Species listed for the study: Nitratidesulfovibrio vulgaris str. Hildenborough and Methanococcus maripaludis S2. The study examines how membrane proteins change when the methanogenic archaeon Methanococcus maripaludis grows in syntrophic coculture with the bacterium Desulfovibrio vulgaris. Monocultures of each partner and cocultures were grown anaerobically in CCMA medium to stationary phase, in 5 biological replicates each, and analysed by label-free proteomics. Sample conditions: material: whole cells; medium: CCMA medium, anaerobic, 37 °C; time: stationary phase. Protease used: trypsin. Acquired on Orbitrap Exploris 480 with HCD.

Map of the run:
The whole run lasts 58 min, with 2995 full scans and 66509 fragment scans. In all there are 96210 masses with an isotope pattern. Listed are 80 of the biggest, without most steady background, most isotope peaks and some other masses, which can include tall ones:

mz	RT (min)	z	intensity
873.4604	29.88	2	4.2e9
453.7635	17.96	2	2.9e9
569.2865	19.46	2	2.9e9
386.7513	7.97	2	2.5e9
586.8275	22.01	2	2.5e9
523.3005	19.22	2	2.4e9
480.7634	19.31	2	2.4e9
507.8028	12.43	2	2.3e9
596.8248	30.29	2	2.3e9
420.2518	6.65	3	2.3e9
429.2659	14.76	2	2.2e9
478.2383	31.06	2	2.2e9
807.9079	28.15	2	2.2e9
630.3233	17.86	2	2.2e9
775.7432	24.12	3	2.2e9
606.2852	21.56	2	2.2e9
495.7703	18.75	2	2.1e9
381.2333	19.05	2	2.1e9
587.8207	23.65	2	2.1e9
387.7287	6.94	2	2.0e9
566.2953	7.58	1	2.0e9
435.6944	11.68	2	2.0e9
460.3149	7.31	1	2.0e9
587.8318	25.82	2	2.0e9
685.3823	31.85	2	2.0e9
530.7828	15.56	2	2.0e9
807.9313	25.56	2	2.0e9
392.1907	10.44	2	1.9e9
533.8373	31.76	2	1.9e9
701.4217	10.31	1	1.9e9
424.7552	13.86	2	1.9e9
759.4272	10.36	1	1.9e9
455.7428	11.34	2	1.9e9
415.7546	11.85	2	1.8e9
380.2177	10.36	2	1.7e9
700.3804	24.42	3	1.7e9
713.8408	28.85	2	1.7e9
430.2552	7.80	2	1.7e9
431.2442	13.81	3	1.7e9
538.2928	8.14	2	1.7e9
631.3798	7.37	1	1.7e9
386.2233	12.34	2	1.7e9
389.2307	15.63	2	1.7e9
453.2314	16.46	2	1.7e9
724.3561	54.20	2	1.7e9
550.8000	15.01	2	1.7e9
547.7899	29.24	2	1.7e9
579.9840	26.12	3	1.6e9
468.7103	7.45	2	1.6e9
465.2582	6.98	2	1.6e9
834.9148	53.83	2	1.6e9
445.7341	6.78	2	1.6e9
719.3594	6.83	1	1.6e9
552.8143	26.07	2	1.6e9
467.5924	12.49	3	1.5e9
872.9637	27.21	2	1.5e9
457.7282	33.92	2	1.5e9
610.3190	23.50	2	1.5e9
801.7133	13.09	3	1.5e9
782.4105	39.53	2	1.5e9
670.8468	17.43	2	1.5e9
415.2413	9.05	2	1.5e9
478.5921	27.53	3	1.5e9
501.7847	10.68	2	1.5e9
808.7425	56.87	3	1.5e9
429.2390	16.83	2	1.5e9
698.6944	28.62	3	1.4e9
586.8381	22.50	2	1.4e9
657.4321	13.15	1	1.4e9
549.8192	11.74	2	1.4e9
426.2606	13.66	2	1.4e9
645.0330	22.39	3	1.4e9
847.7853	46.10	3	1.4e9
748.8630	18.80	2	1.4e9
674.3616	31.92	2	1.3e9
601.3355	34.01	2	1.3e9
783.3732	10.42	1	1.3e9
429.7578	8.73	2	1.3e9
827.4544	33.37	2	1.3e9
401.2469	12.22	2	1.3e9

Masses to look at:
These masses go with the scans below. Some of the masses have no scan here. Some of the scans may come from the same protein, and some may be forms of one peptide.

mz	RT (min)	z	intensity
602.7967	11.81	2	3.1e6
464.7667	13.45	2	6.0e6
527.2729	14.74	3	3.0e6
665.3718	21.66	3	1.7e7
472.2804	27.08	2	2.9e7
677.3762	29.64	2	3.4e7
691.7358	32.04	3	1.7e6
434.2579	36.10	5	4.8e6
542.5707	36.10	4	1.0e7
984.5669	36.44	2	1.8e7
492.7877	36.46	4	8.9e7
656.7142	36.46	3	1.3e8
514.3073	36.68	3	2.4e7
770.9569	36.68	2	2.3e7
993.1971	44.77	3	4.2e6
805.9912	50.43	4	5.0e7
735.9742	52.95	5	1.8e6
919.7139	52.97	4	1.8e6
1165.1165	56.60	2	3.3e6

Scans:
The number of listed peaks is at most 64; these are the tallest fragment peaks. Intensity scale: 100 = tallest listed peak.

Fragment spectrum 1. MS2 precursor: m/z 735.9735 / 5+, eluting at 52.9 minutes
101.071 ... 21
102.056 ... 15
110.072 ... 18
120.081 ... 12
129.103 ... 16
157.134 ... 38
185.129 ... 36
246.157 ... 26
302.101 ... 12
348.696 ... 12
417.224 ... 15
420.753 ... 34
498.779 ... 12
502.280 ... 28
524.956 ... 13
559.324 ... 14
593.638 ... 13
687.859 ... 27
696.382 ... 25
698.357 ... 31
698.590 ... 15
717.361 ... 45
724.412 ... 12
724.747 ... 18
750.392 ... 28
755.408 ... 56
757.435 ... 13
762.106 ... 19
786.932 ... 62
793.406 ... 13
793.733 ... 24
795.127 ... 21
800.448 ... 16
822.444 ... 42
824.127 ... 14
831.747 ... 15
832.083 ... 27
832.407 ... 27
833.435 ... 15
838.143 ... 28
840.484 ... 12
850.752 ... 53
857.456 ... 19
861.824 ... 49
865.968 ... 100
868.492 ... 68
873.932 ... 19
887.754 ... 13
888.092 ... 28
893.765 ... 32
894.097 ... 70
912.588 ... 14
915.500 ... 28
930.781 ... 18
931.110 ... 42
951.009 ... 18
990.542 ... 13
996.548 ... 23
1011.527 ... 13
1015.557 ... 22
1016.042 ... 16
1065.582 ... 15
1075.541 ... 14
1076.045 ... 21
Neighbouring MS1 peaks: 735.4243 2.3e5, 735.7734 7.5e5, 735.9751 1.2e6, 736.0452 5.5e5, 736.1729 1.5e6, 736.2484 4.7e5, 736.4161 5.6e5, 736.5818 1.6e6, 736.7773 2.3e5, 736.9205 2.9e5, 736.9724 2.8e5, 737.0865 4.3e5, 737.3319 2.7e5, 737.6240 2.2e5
Match: ALERLDGLQEGDEVEEIVERFEDVAHHLAEAR as its M+1 isotope
Probability: 0.90
Ion assignments: {"894.097": "y23^3+ isotope", "868.492": "b8", "755.408": "b7", "850.752": "y22^3+", "717.361": "y18^3+", "157.134": "a2", "185.129": "b2", "893.765": "y23^3+", "502.280": "y9^2+", "750.392": "y19^3+", "832.083": "y21^3+ isotope", "246.157": "y2", "696.382": "y6", "996.548": "b9", "1076.045": "y18^2+ isotope", "101.071": "imm Q", "110.072": "imm H", "417.224": "y7^2+", "102.056": "imm E", "831.747": "y21^3+", "833.435": "y7", "1075.541": "y18^2+", "559.324": "y5", "793.406": "y20^3+", "593.638": "y15^3+", "302.101": "internal EGD", "120.081": "imm F", "348.696": "y6^2+", "498.779": "b9^2+"}

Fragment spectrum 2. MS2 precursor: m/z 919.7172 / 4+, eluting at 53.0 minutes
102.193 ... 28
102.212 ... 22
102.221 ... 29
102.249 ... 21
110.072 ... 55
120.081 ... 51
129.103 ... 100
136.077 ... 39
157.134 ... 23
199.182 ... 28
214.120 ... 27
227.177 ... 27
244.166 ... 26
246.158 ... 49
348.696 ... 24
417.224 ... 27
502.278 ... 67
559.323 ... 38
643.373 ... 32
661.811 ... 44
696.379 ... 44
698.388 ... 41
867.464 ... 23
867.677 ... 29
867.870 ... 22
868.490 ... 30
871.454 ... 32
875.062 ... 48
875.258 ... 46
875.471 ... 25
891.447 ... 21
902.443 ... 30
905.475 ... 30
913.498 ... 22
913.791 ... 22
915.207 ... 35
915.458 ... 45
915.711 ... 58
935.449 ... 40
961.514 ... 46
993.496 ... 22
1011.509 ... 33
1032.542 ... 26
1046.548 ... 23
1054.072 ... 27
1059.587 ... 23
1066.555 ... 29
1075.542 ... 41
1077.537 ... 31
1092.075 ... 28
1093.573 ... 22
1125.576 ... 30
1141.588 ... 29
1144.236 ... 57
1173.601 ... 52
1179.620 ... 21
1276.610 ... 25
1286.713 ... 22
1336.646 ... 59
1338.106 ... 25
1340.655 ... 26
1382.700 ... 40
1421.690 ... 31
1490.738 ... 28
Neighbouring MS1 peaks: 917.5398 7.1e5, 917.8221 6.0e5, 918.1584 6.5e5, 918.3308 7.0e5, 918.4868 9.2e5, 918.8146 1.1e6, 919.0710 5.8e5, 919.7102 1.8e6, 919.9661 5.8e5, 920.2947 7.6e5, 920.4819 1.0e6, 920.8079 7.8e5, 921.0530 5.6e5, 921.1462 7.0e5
Match: ALERLDGLQEGDEVEEIVERFEDVAHHLAEAR as its M+1 isotope
Probability: 0.90
Ion assignments: {"502.278": "y9^2+", "1336.646": "b23^2+", "915.711": "parent-NH3^4+ 2nd isotope", "110.072": "imm H", "120.081": "imm F", "246.158": "y2", "915.458": "parent-NH3^4+ isotope", "696.379": "y6", "1075.542": "y18^2+", "698.388": "b6", "559.323": "y5", "915.207": "parent-NH3^4+", "1421.690": "b25^2+", "868.490": "b8", "417.224": "y7^2+", "348.696": "y6^2+", "157.134": "a2"}

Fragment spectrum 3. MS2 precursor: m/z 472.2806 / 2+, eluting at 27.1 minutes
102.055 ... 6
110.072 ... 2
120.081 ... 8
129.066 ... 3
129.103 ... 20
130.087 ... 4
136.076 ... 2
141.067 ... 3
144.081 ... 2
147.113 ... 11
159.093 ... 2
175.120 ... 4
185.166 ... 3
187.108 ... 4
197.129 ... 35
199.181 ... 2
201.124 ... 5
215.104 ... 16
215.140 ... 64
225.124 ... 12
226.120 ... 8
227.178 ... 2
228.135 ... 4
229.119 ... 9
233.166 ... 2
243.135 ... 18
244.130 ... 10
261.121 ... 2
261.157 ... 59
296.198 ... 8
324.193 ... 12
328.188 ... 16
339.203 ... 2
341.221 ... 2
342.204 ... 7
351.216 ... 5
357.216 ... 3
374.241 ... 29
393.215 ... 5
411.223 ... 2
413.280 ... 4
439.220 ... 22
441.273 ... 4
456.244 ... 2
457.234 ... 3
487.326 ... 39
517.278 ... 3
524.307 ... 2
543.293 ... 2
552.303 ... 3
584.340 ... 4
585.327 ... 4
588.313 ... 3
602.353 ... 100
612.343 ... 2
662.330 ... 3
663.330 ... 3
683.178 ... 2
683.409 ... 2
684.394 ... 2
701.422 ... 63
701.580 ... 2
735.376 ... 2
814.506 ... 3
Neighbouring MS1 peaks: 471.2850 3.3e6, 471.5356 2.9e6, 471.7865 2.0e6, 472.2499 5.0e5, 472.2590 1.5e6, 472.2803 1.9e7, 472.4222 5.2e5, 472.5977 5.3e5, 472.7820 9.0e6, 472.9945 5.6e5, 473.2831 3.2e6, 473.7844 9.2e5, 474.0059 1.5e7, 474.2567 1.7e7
Match: ELVDLINK
Probability: 0.75
Alternative assignments: EIVDLINK 0.25
Mass alone cannot separate the I and L versions.
Ion assignments under the best match: {"602.353": "y5", "215.140": "a2", "701.422": "y6", "261.157": "y2", "487.326": "y4", "374.241": "y3", "439.220": "b4-H2O", "129.103": "y1-H2O", "243.135": "b2", "328.188": "internal LVD", "215.104": "internal VD", "225.124": "b2-H2O", "324.193": "b3-H2O", "147.113": "y1", "244.130": "y2-NH3", "229.119": "internal DL", "342.204": "b3", "102.055": "a1", "201.124": "internal DL-CO", "351.216": "y6^2+", "585.327": "y5-NH3", "441.273": "internal LVDL", "130.087": "y1-NH3", "584.340": "y5-H2O", "187.108": "internal VD-CO", "228.135": "internal IN", "814.506": "y7", "552.303": "b5-H2O", "357.216": "y3-NH3", "457.234": "b4", "199.181": "internal LI-CO", "456.244": "internal DLIN", "227.178": "internal LI", "341.221": "internal LIN", "684.394": "y6-NH3"}

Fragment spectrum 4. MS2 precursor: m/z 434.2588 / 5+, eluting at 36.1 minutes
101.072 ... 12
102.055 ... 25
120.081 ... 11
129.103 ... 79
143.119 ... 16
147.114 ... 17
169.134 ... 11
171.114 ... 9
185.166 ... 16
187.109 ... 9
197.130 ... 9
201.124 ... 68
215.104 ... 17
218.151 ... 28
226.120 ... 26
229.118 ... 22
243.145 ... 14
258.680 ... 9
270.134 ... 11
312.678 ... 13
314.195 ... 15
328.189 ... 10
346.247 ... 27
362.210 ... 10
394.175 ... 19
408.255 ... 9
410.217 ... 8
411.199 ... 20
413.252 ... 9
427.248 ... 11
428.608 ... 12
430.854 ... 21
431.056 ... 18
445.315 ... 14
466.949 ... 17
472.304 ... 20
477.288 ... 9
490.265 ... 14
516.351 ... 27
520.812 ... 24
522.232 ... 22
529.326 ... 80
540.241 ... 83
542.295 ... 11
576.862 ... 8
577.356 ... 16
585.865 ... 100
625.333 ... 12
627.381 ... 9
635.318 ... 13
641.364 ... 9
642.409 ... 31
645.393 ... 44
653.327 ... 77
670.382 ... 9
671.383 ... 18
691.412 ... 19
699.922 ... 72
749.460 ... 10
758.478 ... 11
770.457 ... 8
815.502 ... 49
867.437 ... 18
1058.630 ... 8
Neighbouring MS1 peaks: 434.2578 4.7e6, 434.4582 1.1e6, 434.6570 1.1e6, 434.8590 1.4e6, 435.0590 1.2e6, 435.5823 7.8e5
Match: QGNKELVDLINKGIEAVKAK
Probability: 0.99
Ion assignments: {"585.865": "y11^2+", "540.241": "b5-NH3", "529.326": "y10^2+", "129.103": "y1-H2O", "653.327": "b6-NH3", "699.922": "y13^2+", "201.124": "y2-NH3", "815.502": "y8", "645.393": "y6", "642.409": "y12^2+", "218.151": "y2", "516.351": "y5", "346.247": "y3", "102.055": "imm E", "520.812": "y10-NH3^2+", "229.118": "internal DL", "430.854": "parent-NH3^5+", "472.304": "y9^2+", "411.199": "b4-NH3", "691.412": "y13-NH3^2+", "867.437": "b8-NH3", "431.056": "parent-NH3^5+ isotope", "147.114": "y1", "466.949": "y13^3+", "215.104": "internal VD", "577.356": "y11-NH3^2+", "143.119": "internal GI-CO", "314.195": "y6-H2O^2+", "445.315": "y4", "243.145": "internal NK", "490.265": "b9-H2O^2+", "101.072": "a1", "428.608": "y12^3+", "270.134": "b5-H2O^2+", "758.478": "y7", "328.189": "internal LVD", "749.460": "y14^2+", "187.109": "internal VD-CO", "258.680": "y5^2+", "627.381": "y6-H2O", "171.114": "internal GI", "408.255": "y8^2+", "413.252": "internal INKG", "576.862": "y11-H2O^2+", "410.217": "b4-H2O"}

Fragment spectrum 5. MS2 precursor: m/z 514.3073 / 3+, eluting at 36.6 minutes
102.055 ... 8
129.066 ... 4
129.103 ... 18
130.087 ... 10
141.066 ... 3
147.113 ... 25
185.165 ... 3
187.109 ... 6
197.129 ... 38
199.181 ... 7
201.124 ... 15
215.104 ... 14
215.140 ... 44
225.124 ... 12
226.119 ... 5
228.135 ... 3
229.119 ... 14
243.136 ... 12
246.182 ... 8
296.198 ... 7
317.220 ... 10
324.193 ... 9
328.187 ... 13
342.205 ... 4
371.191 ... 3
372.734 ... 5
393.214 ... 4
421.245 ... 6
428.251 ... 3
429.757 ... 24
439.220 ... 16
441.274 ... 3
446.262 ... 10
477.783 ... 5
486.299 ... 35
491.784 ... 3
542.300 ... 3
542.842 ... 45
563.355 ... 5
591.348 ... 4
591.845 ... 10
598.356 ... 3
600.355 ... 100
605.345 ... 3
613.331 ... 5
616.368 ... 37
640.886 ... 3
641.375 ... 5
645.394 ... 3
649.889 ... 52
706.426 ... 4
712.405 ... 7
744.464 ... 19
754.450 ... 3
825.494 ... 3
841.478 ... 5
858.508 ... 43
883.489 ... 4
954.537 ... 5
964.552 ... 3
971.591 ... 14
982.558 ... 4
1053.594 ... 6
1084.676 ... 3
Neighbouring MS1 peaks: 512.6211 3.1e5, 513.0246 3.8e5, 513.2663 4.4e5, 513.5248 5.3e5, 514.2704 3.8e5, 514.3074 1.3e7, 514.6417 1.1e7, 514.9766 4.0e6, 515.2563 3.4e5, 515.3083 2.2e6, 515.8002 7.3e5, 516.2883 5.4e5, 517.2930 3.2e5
Match: ELVDLINKGIEAVK
Probability: 0.99
Ion assignments: {"600.355": "y11^2+", "649.889": "y12^2+", "542.842": "y10^2+", "215.140": "a2", "858.508": "y8", "616.368": "y6", "486.299": "y9^2+", "147.113": "y1", "429.757": "y8^2+", "744.464": "y7", "129.103": "y1-H2O", "439.220": "b4-H2O", "201.124": "internal DL-CO", "215.104": "internal VD", "971.591": "y9", "229.119": "internal DL", "328.187": "internal LVD", "243.136": "b2", "225.124": "b2-H2O", "130.087": "y1-NH3", "317.220": "y3", "591.845": "y11-NH3^2+", "446.262": "y4", "324.193": "b3-H2O", "102.055": "a1", "246.182": "y2", "187.109": "internal VD-CO", "421.245": "y8-NH3^2+", "641.375": "y12-NH3^2+", "372.734": "y7^2+", "477.783": "y9-NH3^2+", "841.478": "y8-NH3", "591.348": "y11-H2O^2+", "342.205": "b3", "706.426": "y13^2+", "982.558": "b9", "371.191": "internal GIEA", "598.356": "y6-H2O", "491.784": "b9^2+", "228.135": "internal IN", "1084.676": "y10", "441.274": "internal LVDL", "428.251": "y4-H2O", "640.886": "y12-H2O^2+", "964.552": "b9-H2O"}

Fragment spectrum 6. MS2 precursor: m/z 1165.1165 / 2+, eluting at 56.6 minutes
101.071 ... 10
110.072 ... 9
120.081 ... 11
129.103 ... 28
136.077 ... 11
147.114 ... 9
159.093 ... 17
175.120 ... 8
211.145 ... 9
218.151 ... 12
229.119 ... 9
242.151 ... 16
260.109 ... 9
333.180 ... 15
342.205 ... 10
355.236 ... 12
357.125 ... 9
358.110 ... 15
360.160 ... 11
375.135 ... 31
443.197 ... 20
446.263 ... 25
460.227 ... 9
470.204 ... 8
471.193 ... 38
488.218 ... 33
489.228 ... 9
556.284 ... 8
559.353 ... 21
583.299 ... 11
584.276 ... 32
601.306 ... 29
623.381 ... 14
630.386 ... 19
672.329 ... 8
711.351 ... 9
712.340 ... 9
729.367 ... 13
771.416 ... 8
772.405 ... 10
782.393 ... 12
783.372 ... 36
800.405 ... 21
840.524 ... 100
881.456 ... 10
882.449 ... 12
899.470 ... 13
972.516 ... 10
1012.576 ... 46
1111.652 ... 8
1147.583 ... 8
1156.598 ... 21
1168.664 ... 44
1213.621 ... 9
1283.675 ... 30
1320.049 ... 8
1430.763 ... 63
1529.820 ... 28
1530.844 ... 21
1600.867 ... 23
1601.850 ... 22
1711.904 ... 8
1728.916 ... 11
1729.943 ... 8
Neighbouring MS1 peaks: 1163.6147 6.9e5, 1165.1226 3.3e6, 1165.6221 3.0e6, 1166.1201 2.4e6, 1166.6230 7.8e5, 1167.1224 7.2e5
Match: QMDLLQAVFDGVGDPLALLDAK
Probability: 0.99
Ion assignments: {"840.524": "y8", "1430.763": "y14", "1012.576": "y10", "1168.664": "y12", "471.193": "b4-NH3", "783.372": "b7-NH3", "488.218": "b4", "584.276": "b5-NH3", "375.135": "b3", "601.306": "b5", "129.103": "y1-H2O", "1529.820": "y15", "446.263": "y4", "1600.867": "y16", "559.353": "y5", "1156.598": "parent-NH3^2+", "800.405": "b7", "630.386": "y6", "242.151": "internal LQ", "333.180": "y3", "358.110": "b3-NH3", "623.381": "internal PLALLD", "899.470": "b8", "729.367": "b6", "355.236": "internal LLQ", "782.393": "b7-H2O", "218.151": "y2", "882.449": "b8-NH3", "360.160": "internal MDL", "583.299": "b5-H2O", "120.081": "imm F", "1728.916": "y17", "101.071": "a1", "881.456": "b8-H2O", "772.405": "a7", "342.205": "internal DLL", "260.109": "b2", "211.145": "internal PL", "460.227": "a4", "147.114": "y1", "229.119": "internal DL", "357.125": "b3-H2O", "711.351": "b6-H2O", "712.340": "b6-NH3", "470.204": "b4-H2O", "1711.904": "y17-NH3", "1111.652": "y11"}

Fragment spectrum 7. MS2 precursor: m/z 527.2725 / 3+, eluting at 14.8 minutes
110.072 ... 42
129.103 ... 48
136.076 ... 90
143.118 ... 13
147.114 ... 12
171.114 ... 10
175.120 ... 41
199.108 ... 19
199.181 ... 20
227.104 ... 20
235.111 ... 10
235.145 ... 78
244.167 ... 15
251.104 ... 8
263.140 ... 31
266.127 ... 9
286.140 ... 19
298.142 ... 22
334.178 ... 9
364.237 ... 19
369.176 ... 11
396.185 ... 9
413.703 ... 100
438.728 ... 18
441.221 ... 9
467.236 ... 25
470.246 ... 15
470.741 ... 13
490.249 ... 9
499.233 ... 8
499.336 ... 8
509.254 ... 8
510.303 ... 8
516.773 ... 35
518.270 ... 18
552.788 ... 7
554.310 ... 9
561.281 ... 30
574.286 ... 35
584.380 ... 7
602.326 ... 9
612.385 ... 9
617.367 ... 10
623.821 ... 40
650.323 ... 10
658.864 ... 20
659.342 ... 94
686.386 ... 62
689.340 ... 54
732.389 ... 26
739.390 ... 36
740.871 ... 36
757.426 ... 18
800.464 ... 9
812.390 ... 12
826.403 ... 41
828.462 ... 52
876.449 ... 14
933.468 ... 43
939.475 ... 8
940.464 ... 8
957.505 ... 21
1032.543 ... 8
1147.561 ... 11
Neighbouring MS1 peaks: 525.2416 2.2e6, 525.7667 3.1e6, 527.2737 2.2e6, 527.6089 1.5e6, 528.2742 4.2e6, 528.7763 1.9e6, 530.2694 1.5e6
Match: VYAVDVGHGQLHER
Probability: 0.99
Ion assignments: {"659.342": "y12^2+", "136.076": "imm Y", "235.145": "a2", "933.468": "y8", "110.072": "imm H", "175.120": "y1", "623.821": "y11^2+", "739.390": "y6", "740.871": "y13^2+", "516.773": "y9^2+", "574.286": "y10^2+", "263.140": "b2", "467.236": "y8^2+", "286.140": "internal AVD", "438.728": "y7^2+", "876.449": "y7", "143.118": "internal AV-CO", "1147.561": "y10", "171.114": "internal AV", "441.221": "y3", "554.310": "y4", "334.178": "b3", "1032.543": "y9"}

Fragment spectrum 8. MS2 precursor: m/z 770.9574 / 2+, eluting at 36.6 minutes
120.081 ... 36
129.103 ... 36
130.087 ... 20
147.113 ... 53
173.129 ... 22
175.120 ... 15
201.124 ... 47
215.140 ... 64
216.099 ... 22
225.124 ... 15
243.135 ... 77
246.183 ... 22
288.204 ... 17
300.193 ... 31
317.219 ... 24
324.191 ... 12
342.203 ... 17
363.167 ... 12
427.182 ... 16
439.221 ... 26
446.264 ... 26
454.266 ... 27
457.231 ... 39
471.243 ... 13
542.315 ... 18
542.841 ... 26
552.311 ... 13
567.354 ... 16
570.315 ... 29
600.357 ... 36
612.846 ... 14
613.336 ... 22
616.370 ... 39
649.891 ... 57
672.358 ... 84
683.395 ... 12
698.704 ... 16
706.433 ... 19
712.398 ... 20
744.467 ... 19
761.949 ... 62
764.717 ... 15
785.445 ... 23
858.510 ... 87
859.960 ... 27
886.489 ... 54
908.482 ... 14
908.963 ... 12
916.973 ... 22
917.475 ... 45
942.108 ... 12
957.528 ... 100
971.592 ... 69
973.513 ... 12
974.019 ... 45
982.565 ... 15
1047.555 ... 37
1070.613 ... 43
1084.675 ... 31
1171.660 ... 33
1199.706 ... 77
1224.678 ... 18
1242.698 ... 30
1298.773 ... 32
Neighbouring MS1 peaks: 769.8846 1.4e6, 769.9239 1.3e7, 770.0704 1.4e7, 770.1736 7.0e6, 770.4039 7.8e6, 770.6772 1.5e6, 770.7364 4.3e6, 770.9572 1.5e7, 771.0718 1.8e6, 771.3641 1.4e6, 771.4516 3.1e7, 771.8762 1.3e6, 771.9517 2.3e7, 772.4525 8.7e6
Same neutral mass as scan 5, at another charge and at about the same time. Recurring here: scan 5's y7, y8, y9, y10, y10^2+, y11^2+, y12^2+ and y13^2+.
Match: ELVDLINKGIEAVK
Probability: 0.99
Ion assignments: {"858.510": "y8", "1199.706": "y11", "243.135": "b2", "971.592": "y9", "215.140": "a2", "761.949": "parent-H2O^2+", "649.891": "y12^2+", "147.113": "y1", "616.370": "y6", "457.231": "b4", "600.357": "y11^2+", "129.103": "y1-H2O", "1298.773": "y12", "1084.675": "y10", "300.193": "y3-NH3", "570.315": "b5", "454.266": "b8-H2O^2+", "439.221": "b4-H2O", "542.841": "y10^2+", "446.264": "y4", "317.219": "y3", "246.183": "y2", "130.087": "y1-NH3", "744.467": "y7", "706.433": "y13^2+", "542.315": "y5-NH3", "1224.678": "b11", "342.203": "b3", "982.565": "b9", "225.124": "b2-H2O", "612.846": "b11^2+", "552.311": "b5-H2O", "324.191": "b3-H2O", "683.395": "b6"}

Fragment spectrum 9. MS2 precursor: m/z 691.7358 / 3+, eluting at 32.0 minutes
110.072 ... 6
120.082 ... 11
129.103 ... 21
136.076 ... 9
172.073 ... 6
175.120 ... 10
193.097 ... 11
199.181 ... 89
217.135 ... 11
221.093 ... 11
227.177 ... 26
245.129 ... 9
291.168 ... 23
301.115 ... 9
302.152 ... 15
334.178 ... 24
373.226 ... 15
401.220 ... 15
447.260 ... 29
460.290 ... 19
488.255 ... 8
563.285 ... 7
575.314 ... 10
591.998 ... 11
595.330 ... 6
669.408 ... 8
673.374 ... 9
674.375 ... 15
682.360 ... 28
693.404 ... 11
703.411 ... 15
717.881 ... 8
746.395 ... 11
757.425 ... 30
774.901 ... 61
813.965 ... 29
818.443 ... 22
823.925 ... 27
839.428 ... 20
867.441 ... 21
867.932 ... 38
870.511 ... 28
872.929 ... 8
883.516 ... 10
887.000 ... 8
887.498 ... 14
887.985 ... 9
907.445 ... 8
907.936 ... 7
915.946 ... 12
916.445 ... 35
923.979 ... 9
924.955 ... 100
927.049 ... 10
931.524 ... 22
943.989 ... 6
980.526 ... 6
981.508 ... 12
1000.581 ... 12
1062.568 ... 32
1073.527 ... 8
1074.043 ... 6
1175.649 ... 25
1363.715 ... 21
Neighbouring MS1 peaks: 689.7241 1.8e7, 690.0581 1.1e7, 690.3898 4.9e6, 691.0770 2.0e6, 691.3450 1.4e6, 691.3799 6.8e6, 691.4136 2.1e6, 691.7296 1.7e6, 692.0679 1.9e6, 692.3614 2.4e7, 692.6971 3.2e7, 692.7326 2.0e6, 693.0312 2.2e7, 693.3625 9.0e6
Match: GYILIEAANKGALDELVRK
Probability: 0.90
Ion assignments: {"757.425": "y14^2+", "813.965": "y15^2+", "447.260": "b4", "870.511": "y16^2+", "334.178": "b3", "129.103": "y1-H2O", "1000.581": "y9", "221.093": "b2", "193.097": "a2", "927.049": "y17^2+", "136.076": "imm Y"}
Probable second peptide in the scan: LINGEGQGMLMLDKDLATR (3+, m/z 692.36): y1 175.120, b2 227.177, y4 460.290, y5 575.314, y6 703.411, y7 818.443, y8 931.524, y9 1062.568, y10 1175.649, y12 1363.715

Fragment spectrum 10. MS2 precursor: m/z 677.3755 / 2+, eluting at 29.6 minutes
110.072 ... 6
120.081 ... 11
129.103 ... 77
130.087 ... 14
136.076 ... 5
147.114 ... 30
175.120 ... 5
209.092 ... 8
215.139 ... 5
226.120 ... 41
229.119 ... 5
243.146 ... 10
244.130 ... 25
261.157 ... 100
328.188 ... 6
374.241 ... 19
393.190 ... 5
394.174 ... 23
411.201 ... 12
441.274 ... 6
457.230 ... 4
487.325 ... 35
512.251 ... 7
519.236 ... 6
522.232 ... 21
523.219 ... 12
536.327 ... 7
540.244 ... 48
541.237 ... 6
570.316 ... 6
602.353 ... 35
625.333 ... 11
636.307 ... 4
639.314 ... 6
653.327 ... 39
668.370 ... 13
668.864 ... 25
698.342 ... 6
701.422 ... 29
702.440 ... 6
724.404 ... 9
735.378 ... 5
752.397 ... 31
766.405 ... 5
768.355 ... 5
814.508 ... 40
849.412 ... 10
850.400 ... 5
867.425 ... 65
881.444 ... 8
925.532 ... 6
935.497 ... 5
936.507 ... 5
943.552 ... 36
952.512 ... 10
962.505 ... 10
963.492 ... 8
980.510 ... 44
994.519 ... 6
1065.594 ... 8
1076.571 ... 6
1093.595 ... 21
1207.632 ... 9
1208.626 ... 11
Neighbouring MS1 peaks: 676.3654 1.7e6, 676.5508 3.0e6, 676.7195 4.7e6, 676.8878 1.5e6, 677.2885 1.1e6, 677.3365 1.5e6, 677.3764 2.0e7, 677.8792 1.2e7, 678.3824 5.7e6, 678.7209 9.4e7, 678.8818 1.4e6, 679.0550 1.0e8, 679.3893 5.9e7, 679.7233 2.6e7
Match: (pyro)-QGNKELVDLINK
Probability: 0.99
Ion assignments: {"261.157": "y2", "129.103": "y1-H2O", "867.425": "b8", "540.244": "b5", "980.510": "b9", "814.508": "y7", "653.327": "b6", "943.552": "y8", "487.325": "y4", "602.353": "y5", "752.397": "b7", "147.114": "y1", "701.422": "y6", "244.130": "y2-NH3", "668.864": "parent-NH3^2+", "394.174": "b4-NH3", "1093.595": "b10", "522.232": "b5-H2O", "374.241": "y3", "130.087": "y1-NH3", "668.370": "parent-H2O^2+", "523.219": "b5-NH3", "411.201": "b4", "1208.626": "b11 isotope", "625.333": "a6", "243.146": "y2-H2O", "962.505": "b9-H2O", "952.512": "a9", "849.412": "b8-H2O", "724.404": "a7", "1207.632": "b11", "963.492": "b9-NH3", "1065.594": "a10", "536.327": "y9^2+", "512.251": "a5", "441.274": "internal LVDL", "328.188": "internal LVD", "1076.571": "b10-NH3", "925.532": "y8-H2O", "850.400": "b8-NH3", "735.378": "b7-NH3", "229.119": "internal DL", "393.190": "b4-H2O", "636.307": "b6-NH3", "457.230": "internal ELVD"}

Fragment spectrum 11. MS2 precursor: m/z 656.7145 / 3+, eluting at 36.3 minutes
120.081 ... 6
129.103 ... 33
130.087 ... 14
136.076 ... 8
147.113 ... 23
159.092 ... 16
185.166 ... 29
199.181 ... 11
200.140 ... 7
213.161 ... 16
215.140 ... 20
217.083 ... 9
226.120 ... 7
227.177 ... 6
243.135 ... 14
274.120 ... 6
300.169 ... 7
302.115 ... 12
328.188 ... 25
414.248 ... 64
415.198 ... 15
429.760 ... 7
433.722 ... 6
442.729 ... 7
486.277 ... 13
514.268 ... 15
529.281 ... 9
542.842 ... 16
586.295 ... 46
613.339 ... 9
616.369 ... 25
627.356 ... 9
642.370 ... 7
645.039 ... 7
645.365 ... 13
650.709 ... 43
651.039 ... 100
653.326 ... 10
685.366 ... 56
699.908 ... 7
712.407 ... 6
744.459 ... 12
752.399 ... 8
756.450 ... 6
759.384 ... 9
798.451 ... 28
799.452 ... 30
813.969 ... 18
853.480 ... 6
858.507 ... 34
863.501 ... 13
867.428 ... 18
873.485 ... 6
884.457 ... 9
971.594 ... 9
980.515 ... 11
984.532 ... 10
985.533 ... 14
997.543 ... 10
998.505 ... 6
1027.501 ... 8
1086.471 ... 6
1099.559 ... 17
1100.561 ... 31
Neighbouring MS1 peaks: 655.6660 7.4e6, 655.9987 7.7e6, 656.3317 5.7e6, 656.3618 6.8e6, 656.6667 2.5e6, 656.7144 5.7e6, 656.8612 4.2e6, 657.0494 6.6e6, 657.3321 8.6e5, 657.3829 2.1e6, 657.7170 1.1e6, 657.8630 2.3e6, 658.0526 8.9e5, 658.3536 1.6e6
Compared with scan 4, this peptide measures about 199.14 Da lighter. The peaks in common include scan 4's y1. Moved by the same mass, divided by the ion's charge: that scan's y8 to 616.369 (y6 here), y10^2+ to 429.760 (y8^2+ here), y12^2+ to 542.842 (y10^2+ here).
Match: QGNKELVDLINKGIEAVK
Probability: 0.90
Ion assignments: {"651.039": "parent-NH3^3+", "650.709": "parent-H2O^3+", "858.507": "y8", "129.103": "y1-H2O", "616.369": "y6", "147.113": "y1", "867.428": "b8-NH3", "542.842": "y10^2+", "130.087": "y1-NH3", "744.459": "y7", "980.515": "b9-NH3", "653.326": "b6-NH3", "997.543": "b9", "971.594": "y9", "884.457": "b8", "752.399": "b7-NH3", "300.169": "internal GNK", "442.729": "b8^2+", "429.760": "y8^2+", "433.722": "b8-H2O^2+"}
Probable second peptide in the scan: VLDWLVGDPAAR (2+, m/z 656.36): b2 213.161, b3 328.188, y4 414.248, b4 514.268, y6 586.295, b5 627.356, y7 685.366, y8 798.451, y9 984.532, y10 1099.559

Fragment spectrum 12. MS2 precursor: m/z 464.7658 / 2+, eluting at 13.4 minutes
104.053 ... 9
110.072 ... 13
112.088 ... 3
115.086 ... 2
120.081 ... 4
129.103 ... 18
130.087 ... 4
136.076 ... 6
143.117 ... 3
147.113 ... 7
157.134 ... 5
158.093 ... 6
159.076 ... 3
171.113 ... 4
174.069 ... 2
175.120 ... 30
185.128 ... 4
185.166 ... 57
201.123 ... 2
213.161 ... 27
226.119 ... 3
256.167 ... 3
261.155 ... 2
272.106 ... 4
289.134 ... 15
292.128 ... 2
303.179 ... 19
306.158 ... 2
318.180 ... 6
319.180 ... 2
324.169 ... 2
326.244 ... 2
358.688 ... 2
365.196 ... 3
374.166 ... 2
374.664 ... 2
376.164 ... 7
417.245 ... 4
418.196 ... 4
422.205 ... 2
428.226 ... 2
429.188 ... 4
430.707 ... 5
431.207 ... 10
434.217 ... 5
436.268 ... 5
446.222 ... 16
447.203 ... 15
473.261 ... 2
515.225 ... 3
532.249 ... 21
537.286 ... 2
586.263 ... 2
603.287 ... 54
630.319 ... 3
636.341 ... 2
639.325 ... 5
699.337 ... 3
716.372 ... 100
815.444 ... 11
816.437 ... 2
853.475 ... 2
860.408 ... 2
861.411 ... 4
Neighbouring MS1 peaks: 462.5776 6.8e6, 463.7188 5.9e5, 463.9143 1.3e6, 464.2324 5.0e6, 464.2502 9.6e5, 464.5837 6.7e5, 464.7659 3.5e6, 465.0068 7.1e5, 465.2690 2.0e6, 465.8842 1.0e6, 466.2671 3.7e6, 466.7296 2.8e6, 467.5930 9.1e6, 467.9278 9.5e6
Match: LVIANDGAR
Probability: 0.99
Ion assignments: {"716.372": "y7", "185.166": "a2", "603.287": "y6", "175.120": "y1", "213.161": "b2", "532.249": "y5", "303.179": "y3", "815.444": "y8", "158.093": "y1-NH3", "157.134": "internal IA-CO", "185.128": "internal IA", "112.088": "imm R-NH3", "515.225": "y5-NH3", "358.688": "y7^2+", "586.263": "y6-NH3", "326.244": "b3"}

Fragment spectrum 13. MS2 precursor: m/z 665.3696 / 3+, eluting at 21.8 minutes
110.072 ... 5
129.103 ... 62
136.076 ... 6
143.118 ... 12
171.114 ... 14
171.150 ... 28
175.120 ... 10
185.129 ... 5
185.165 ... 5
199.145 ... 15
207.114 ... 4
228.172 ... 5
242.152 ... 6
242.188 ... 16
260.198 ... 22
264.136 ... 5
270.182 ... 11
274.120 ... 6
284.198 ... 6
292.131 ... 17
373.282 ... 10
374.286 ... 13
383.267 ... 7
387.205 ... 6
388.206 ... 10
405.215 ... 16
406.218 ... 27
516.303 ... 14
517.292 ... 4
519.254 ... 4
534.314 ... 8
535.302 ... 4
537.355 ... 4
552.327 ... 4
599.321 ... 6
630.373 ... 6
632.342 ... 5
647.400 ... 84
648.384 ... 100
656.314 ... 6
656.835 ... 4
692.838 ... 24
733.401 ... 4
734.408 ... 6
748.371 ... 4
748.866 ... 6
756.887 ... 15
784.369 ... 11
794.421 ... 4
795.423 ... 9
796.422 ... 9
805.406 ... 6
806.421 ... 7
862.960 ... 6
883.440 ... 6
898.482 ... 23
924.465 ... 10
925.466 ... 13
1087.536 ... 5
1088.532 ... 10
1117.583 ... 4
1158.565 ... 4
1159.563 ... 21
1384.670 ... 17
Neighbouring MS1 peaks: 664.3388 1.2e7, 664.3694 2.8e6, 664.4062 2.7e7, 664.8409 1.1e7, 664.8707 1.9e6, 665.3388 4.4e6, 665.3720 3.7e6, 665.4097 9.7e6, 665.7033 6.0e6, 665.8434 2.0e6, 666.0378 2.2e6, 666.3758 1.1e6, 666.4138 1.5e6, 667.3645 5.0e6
Match: VVALVKPQFEVGAHQTDR
Probability: 0.99
Ion assignments: {"171.150": "a2", "692.838": "y12^2+", "898.482": "y16^2+", "1159.563": "y10", "1384.670": "y12", "242.188": "a3", "199.145": "b2", "756.887": "y13^2+", "784.369": "y7", "270.182": "b3", "175.120": "y1", "806.421": "y14^2+", "383.267": "b4", "656.314": "y5", "599.321": "y16^3+", "862.960": "y15^2+", "748.866": "y13-NH3^2+ isotope", "883.440": "y8", "284.198": "internal VAL", "110.072": "imm H", "632.342": "y17^3+", "519.254": "y4", "748.371": "y13-NH3^2+"}

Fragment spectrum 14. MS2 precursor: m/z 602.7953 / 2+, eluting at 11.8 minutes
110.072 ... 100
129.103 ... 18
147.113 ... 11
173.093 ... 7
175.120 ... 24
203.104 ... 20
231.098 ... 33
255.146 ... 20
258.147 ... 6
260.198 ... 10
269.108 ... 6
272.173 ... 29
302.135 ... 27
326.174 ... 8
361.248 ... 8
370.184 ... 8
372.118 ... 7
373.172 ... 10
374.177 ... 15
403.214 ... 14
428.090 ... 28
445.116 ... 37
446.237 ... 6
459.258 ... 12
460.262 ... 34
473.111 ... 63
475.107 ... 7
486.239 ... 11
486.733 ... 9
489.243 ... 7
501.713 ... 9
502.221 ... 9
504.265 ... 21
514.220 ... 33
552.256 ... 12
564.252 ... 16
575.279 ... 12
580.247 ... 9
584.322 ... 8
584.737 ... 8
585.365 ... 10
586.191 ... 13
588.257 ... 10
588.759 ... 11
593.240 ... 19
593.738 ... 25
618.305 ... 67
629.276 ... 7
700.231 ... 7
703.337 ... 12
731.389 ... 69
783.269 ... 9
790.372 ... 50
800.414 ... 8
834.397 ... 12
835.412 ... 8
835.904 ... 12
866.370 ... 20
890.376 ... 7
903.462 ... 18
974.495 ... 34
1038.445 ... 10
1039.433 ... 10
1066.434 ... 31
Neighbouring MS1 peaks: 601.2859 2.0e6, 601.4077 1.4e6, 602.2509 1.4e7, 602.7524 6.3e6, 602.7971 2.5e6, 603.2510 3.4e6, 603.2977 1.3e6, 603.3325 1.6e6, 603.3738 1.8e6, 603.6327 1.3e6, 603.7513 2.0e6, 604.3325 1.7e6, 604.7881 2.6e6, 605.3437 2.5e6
Match: TEALSQEAAER
Probability: 0.99
Ion assignments: {"790.372": "y7", "974.495": "y9", "231.098": "b2", "302.135": "b3", "175.120": "y1", "203.104": "a2", "903.462": "y8", "703.337": "y6", "575.279": "y5", "446.237": "y4"}

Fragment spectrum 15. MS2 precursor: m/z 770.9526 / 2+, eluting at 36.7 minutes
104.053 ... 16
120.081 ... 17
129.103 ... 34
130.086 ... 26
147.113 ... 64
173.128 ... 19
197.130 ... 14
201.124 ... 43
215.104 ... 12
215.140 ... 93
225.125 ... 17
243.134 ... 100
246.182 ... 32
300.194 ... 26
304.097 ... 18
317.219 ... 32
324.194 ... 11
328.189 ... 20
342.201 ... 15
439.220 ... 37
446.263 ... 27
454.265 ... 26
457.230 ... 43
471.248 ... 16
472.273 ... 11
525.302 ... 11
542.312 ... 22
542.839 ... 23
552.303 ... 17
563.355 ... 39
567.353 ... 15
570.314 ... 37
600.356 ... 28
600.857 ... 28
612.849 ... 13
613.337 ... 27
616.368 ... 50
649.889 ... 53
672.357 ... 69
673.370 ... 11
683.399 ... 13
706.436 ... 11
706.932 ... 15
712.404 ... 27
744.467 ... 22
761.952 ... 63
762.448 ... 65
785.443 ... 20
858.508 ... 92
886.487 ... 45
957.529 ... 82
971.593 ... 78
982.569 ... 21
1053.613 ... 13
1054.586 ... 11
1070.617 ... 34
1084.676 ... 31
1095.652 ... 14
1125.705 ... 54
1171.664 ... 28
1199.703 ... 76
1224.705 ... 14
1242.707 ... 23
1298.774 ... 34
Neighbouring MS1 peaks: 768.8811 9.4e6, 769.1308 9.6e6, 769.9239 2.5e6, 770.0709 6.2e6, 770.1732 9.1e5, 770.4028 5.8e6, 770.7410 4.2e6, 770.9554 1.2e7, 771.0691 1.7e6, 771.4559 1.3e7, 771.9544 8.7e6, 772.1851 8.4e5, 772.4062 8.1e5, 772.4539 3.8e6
Same neutral mass as scan 5, at another charge and at about the same time. Shared peaks include that scan's y7, y8, y9, y10, y10^2+, y11^2+, y12^2+ and y13^2+.
Match: ELVDLINKGIEAVK
Probability: 0.99
Ion assignments: {"243.134": "b2", "215.140": "a2", "858.508": "y8", "971.593": "y9", "1199.703": "y11", "762.448": "parent-NH3^2+", "147.113": "y1", "761.952": "parent-H2O^2+", "649.889": "y12^2+", "616.368": "y6", "457.230": "b4", "439.220": "b4-H2O", "570.314": "b5", "129.103": "y1-H2O", "1298.774": "y12", "317.219": "y3", "246.182": "y2", "1084.676": "y10", "600.857": "y11^2+ isotope", "600.356": "y11^2+", "446.263": "y4", "130.086": "y1-NH3", "300.194": "y3-NH3", "454.265": "b8-H2O^2+", "542.839": "y10^2+", "744.467": "y7", "982.569": "b9", "328.189": "internal LVD", "225.125": "b2-H2O", "552.303": "b5-H2O", "342.201": "b3", "706.932": "y13^2+ isotope", "1095.652": "b10", "683.399": "b6", "612.849": "b11^2+", "215.104": "internal VD", "706.436": "y13^2+", "324.194": "b3-H2O"}

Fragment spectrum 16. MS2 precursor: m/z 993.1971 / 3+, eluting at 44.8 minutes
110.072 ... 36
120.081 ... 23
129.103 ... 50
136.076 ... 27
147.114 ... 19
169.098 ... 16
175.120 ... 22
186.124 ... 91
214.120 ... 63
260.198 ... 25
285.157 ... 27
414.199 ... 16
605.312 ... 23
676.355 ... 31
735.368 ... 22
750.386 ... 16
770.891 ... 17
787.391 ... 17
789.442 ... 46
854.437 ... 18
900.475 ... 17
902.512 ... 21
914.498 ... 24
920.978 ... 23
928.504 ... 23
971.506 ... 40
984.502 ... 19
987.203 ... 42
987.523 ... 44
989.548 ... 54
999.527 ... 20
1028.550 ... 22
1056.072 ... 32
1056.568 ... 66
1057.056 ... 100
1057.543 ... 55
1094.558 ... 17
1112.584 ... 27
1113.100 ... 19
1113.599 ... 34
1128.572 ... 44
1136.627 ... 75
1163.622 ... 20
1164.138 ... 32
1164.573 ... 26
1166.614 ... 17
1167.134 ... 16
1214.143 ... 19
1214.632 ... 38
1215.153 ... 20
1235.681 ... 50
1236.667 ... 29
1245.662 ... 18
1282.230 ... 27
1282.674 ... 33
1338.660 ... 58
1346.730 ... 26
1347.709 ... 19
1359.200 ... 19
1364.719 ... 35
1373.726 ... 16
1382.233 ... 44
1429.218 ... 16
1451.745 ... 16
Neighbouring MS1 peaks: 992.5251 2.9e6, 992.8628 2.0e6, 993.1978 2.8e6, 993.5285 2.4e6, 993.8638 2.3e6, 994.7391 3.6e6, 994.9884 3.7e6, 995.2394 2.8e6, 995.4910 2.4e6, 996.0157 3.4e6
Match: NVAESLASRAEKENLEVFSILATEDLK as its M+1 isotope
Probability: 0.99
Ion assignments: {"186.124": "a2", "1136.627": "y10", "214.120": "b2", "989.548": "y9", "129.103": "y1-H2O", "1235.681": "y11", "789.442": "y7", "1382.233": "y25^2+", "1128.572": "b11", "987.203": "parent-NH3^3+", "1364.719": "y12", "676.355": "y6", "285.157": "b3", "1346.730": "y24^2+", "260.198": "y2", "605.312": "y5", "920.978": "b17^2+", "928.504": "b9", "120.081": "imm F", "902.512": "y8", "999.527": "b10", "1359.200": "b25^2+", "147.114": "y1", "1347.709": "y12-NH3", "1094.558": "b20^2+", "750.386": "b14^2+", "414.199": "b4", "1373.726": "y25-NH3^2+"}

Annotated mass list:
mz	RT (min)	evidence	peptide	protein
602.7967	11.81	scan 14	TEALSQEAAER	histidine kinase (Q72DI4)
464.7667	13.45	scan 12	LVIANDGAR	histidine kinase (Q72DI4)
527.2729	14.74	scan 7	VYAVDVGHGQLHER	Hemolysin A (Q727E4)
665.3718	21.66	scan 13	VVALVKPQFEVGAHQTDR	Hemolysin A (Q727E4)
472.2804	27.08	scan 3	ELVDLINK (I or L uncertain)	Amino acid ABC transporter, periplasmic amino acid-binding protein (Q72CP5)
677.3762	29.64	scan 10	(pyro)-QGNKELVDLINK	Amino acid ABC transporter, periplasmic amino acid-binding protein (Q72CP5)
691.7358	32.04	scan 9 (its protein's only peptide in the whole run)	GYILIEAANKGALDELVRK	spt5 (rests on one peptide)
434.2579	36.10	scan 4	QGNKELVDLINKGIEAVKAK	Amino acid ABC transporter, periplasmic amino acid-binding protein (Q72CP5)
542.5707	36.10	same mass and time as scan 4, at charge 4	QGNKELVDLINKGIEAVKAK	Amino acid ABC transporter, periplasmic amino acid-binding protein (Q72CP5)
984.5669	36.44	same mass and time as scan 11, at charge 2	QGNKELVDLINKGIEAVK	Amino acid ABC transporter, periplasmic amino acid-binding protein (Q72CP5)
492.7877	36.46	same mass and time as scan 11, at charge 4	QGNKELVDLINKGIEAVK	Amino acid ABC transporter, periplasmic amino acid-binding protein (Q72CP5)
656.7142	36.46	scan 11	QGNKELVDLINKGIEAVK	Amino acid ABC transporter, periplasmic amino acid-binding protein (Q72CP5)
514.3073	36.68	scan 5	ELVDLINKGIEAVK	Amino acid ABC transporter, periplasmic amino acid-binding protein (Q72CP5)
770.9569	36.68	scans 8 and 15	ELVDLINKGIEAVK	Amino acid ABC transporter, periplasmic amino acid-binding protein (Q72CP5)
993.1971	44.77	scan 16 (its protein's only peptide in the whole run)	NVAESLASRAEKENLEVFSILATEDLK as its M+1 isotope	spt5 (rests on one peptide)
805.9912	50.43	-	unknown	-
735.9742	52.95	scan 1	ALERLDGLQEGDEVEEIVERFEDVAHHLAEAR as its M+1 isotope	histidine kinase (Q72DI4)
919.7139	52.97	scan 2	ALERLDGLQEGDEVEEIVERFEDVAHHLAEAR as its M+1 isotope	histidine kinase (Q72DI4)
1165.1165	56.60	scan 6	QMDLLQAVFDGVGDPLALLDAK	histidine kinase (Q72DI4)

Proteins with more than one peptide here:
- Scans 1, 2, 6, 12 and 14: 4 peptides of histidine kinase (DVU_0945, Q72DI4, Nitratidesulfovibrio vulgaris). These scans cover residues 263-294, 312-322, 461-482 and 485-493 of its 810 residues.
- Scans 3, 4, 5, 8, 10, 11 and 15: 5 peptides of Amino acid ABC transporter, periplasmic amino acid-binding protein (DVU_1238, Q72CP5, Nitratidesulfovibrio vulgaris). These scans cover residues 214-233 of its 246 residues.
- Scans 7 and 13: 2 peptides of Hemolysin A (DVU_2911, Q727E4, Nitratidesulfovibrio vulgaris). These scans cover residues 114-127 and 183-200 of its 253 residues.
- Scans 9 and 16: 2 peptides of Transcription elongation factor Spt5 (spt5, Q6LXB8, Methanococcus maripaludis). These scans cover residues 14-59 of its 146 residues.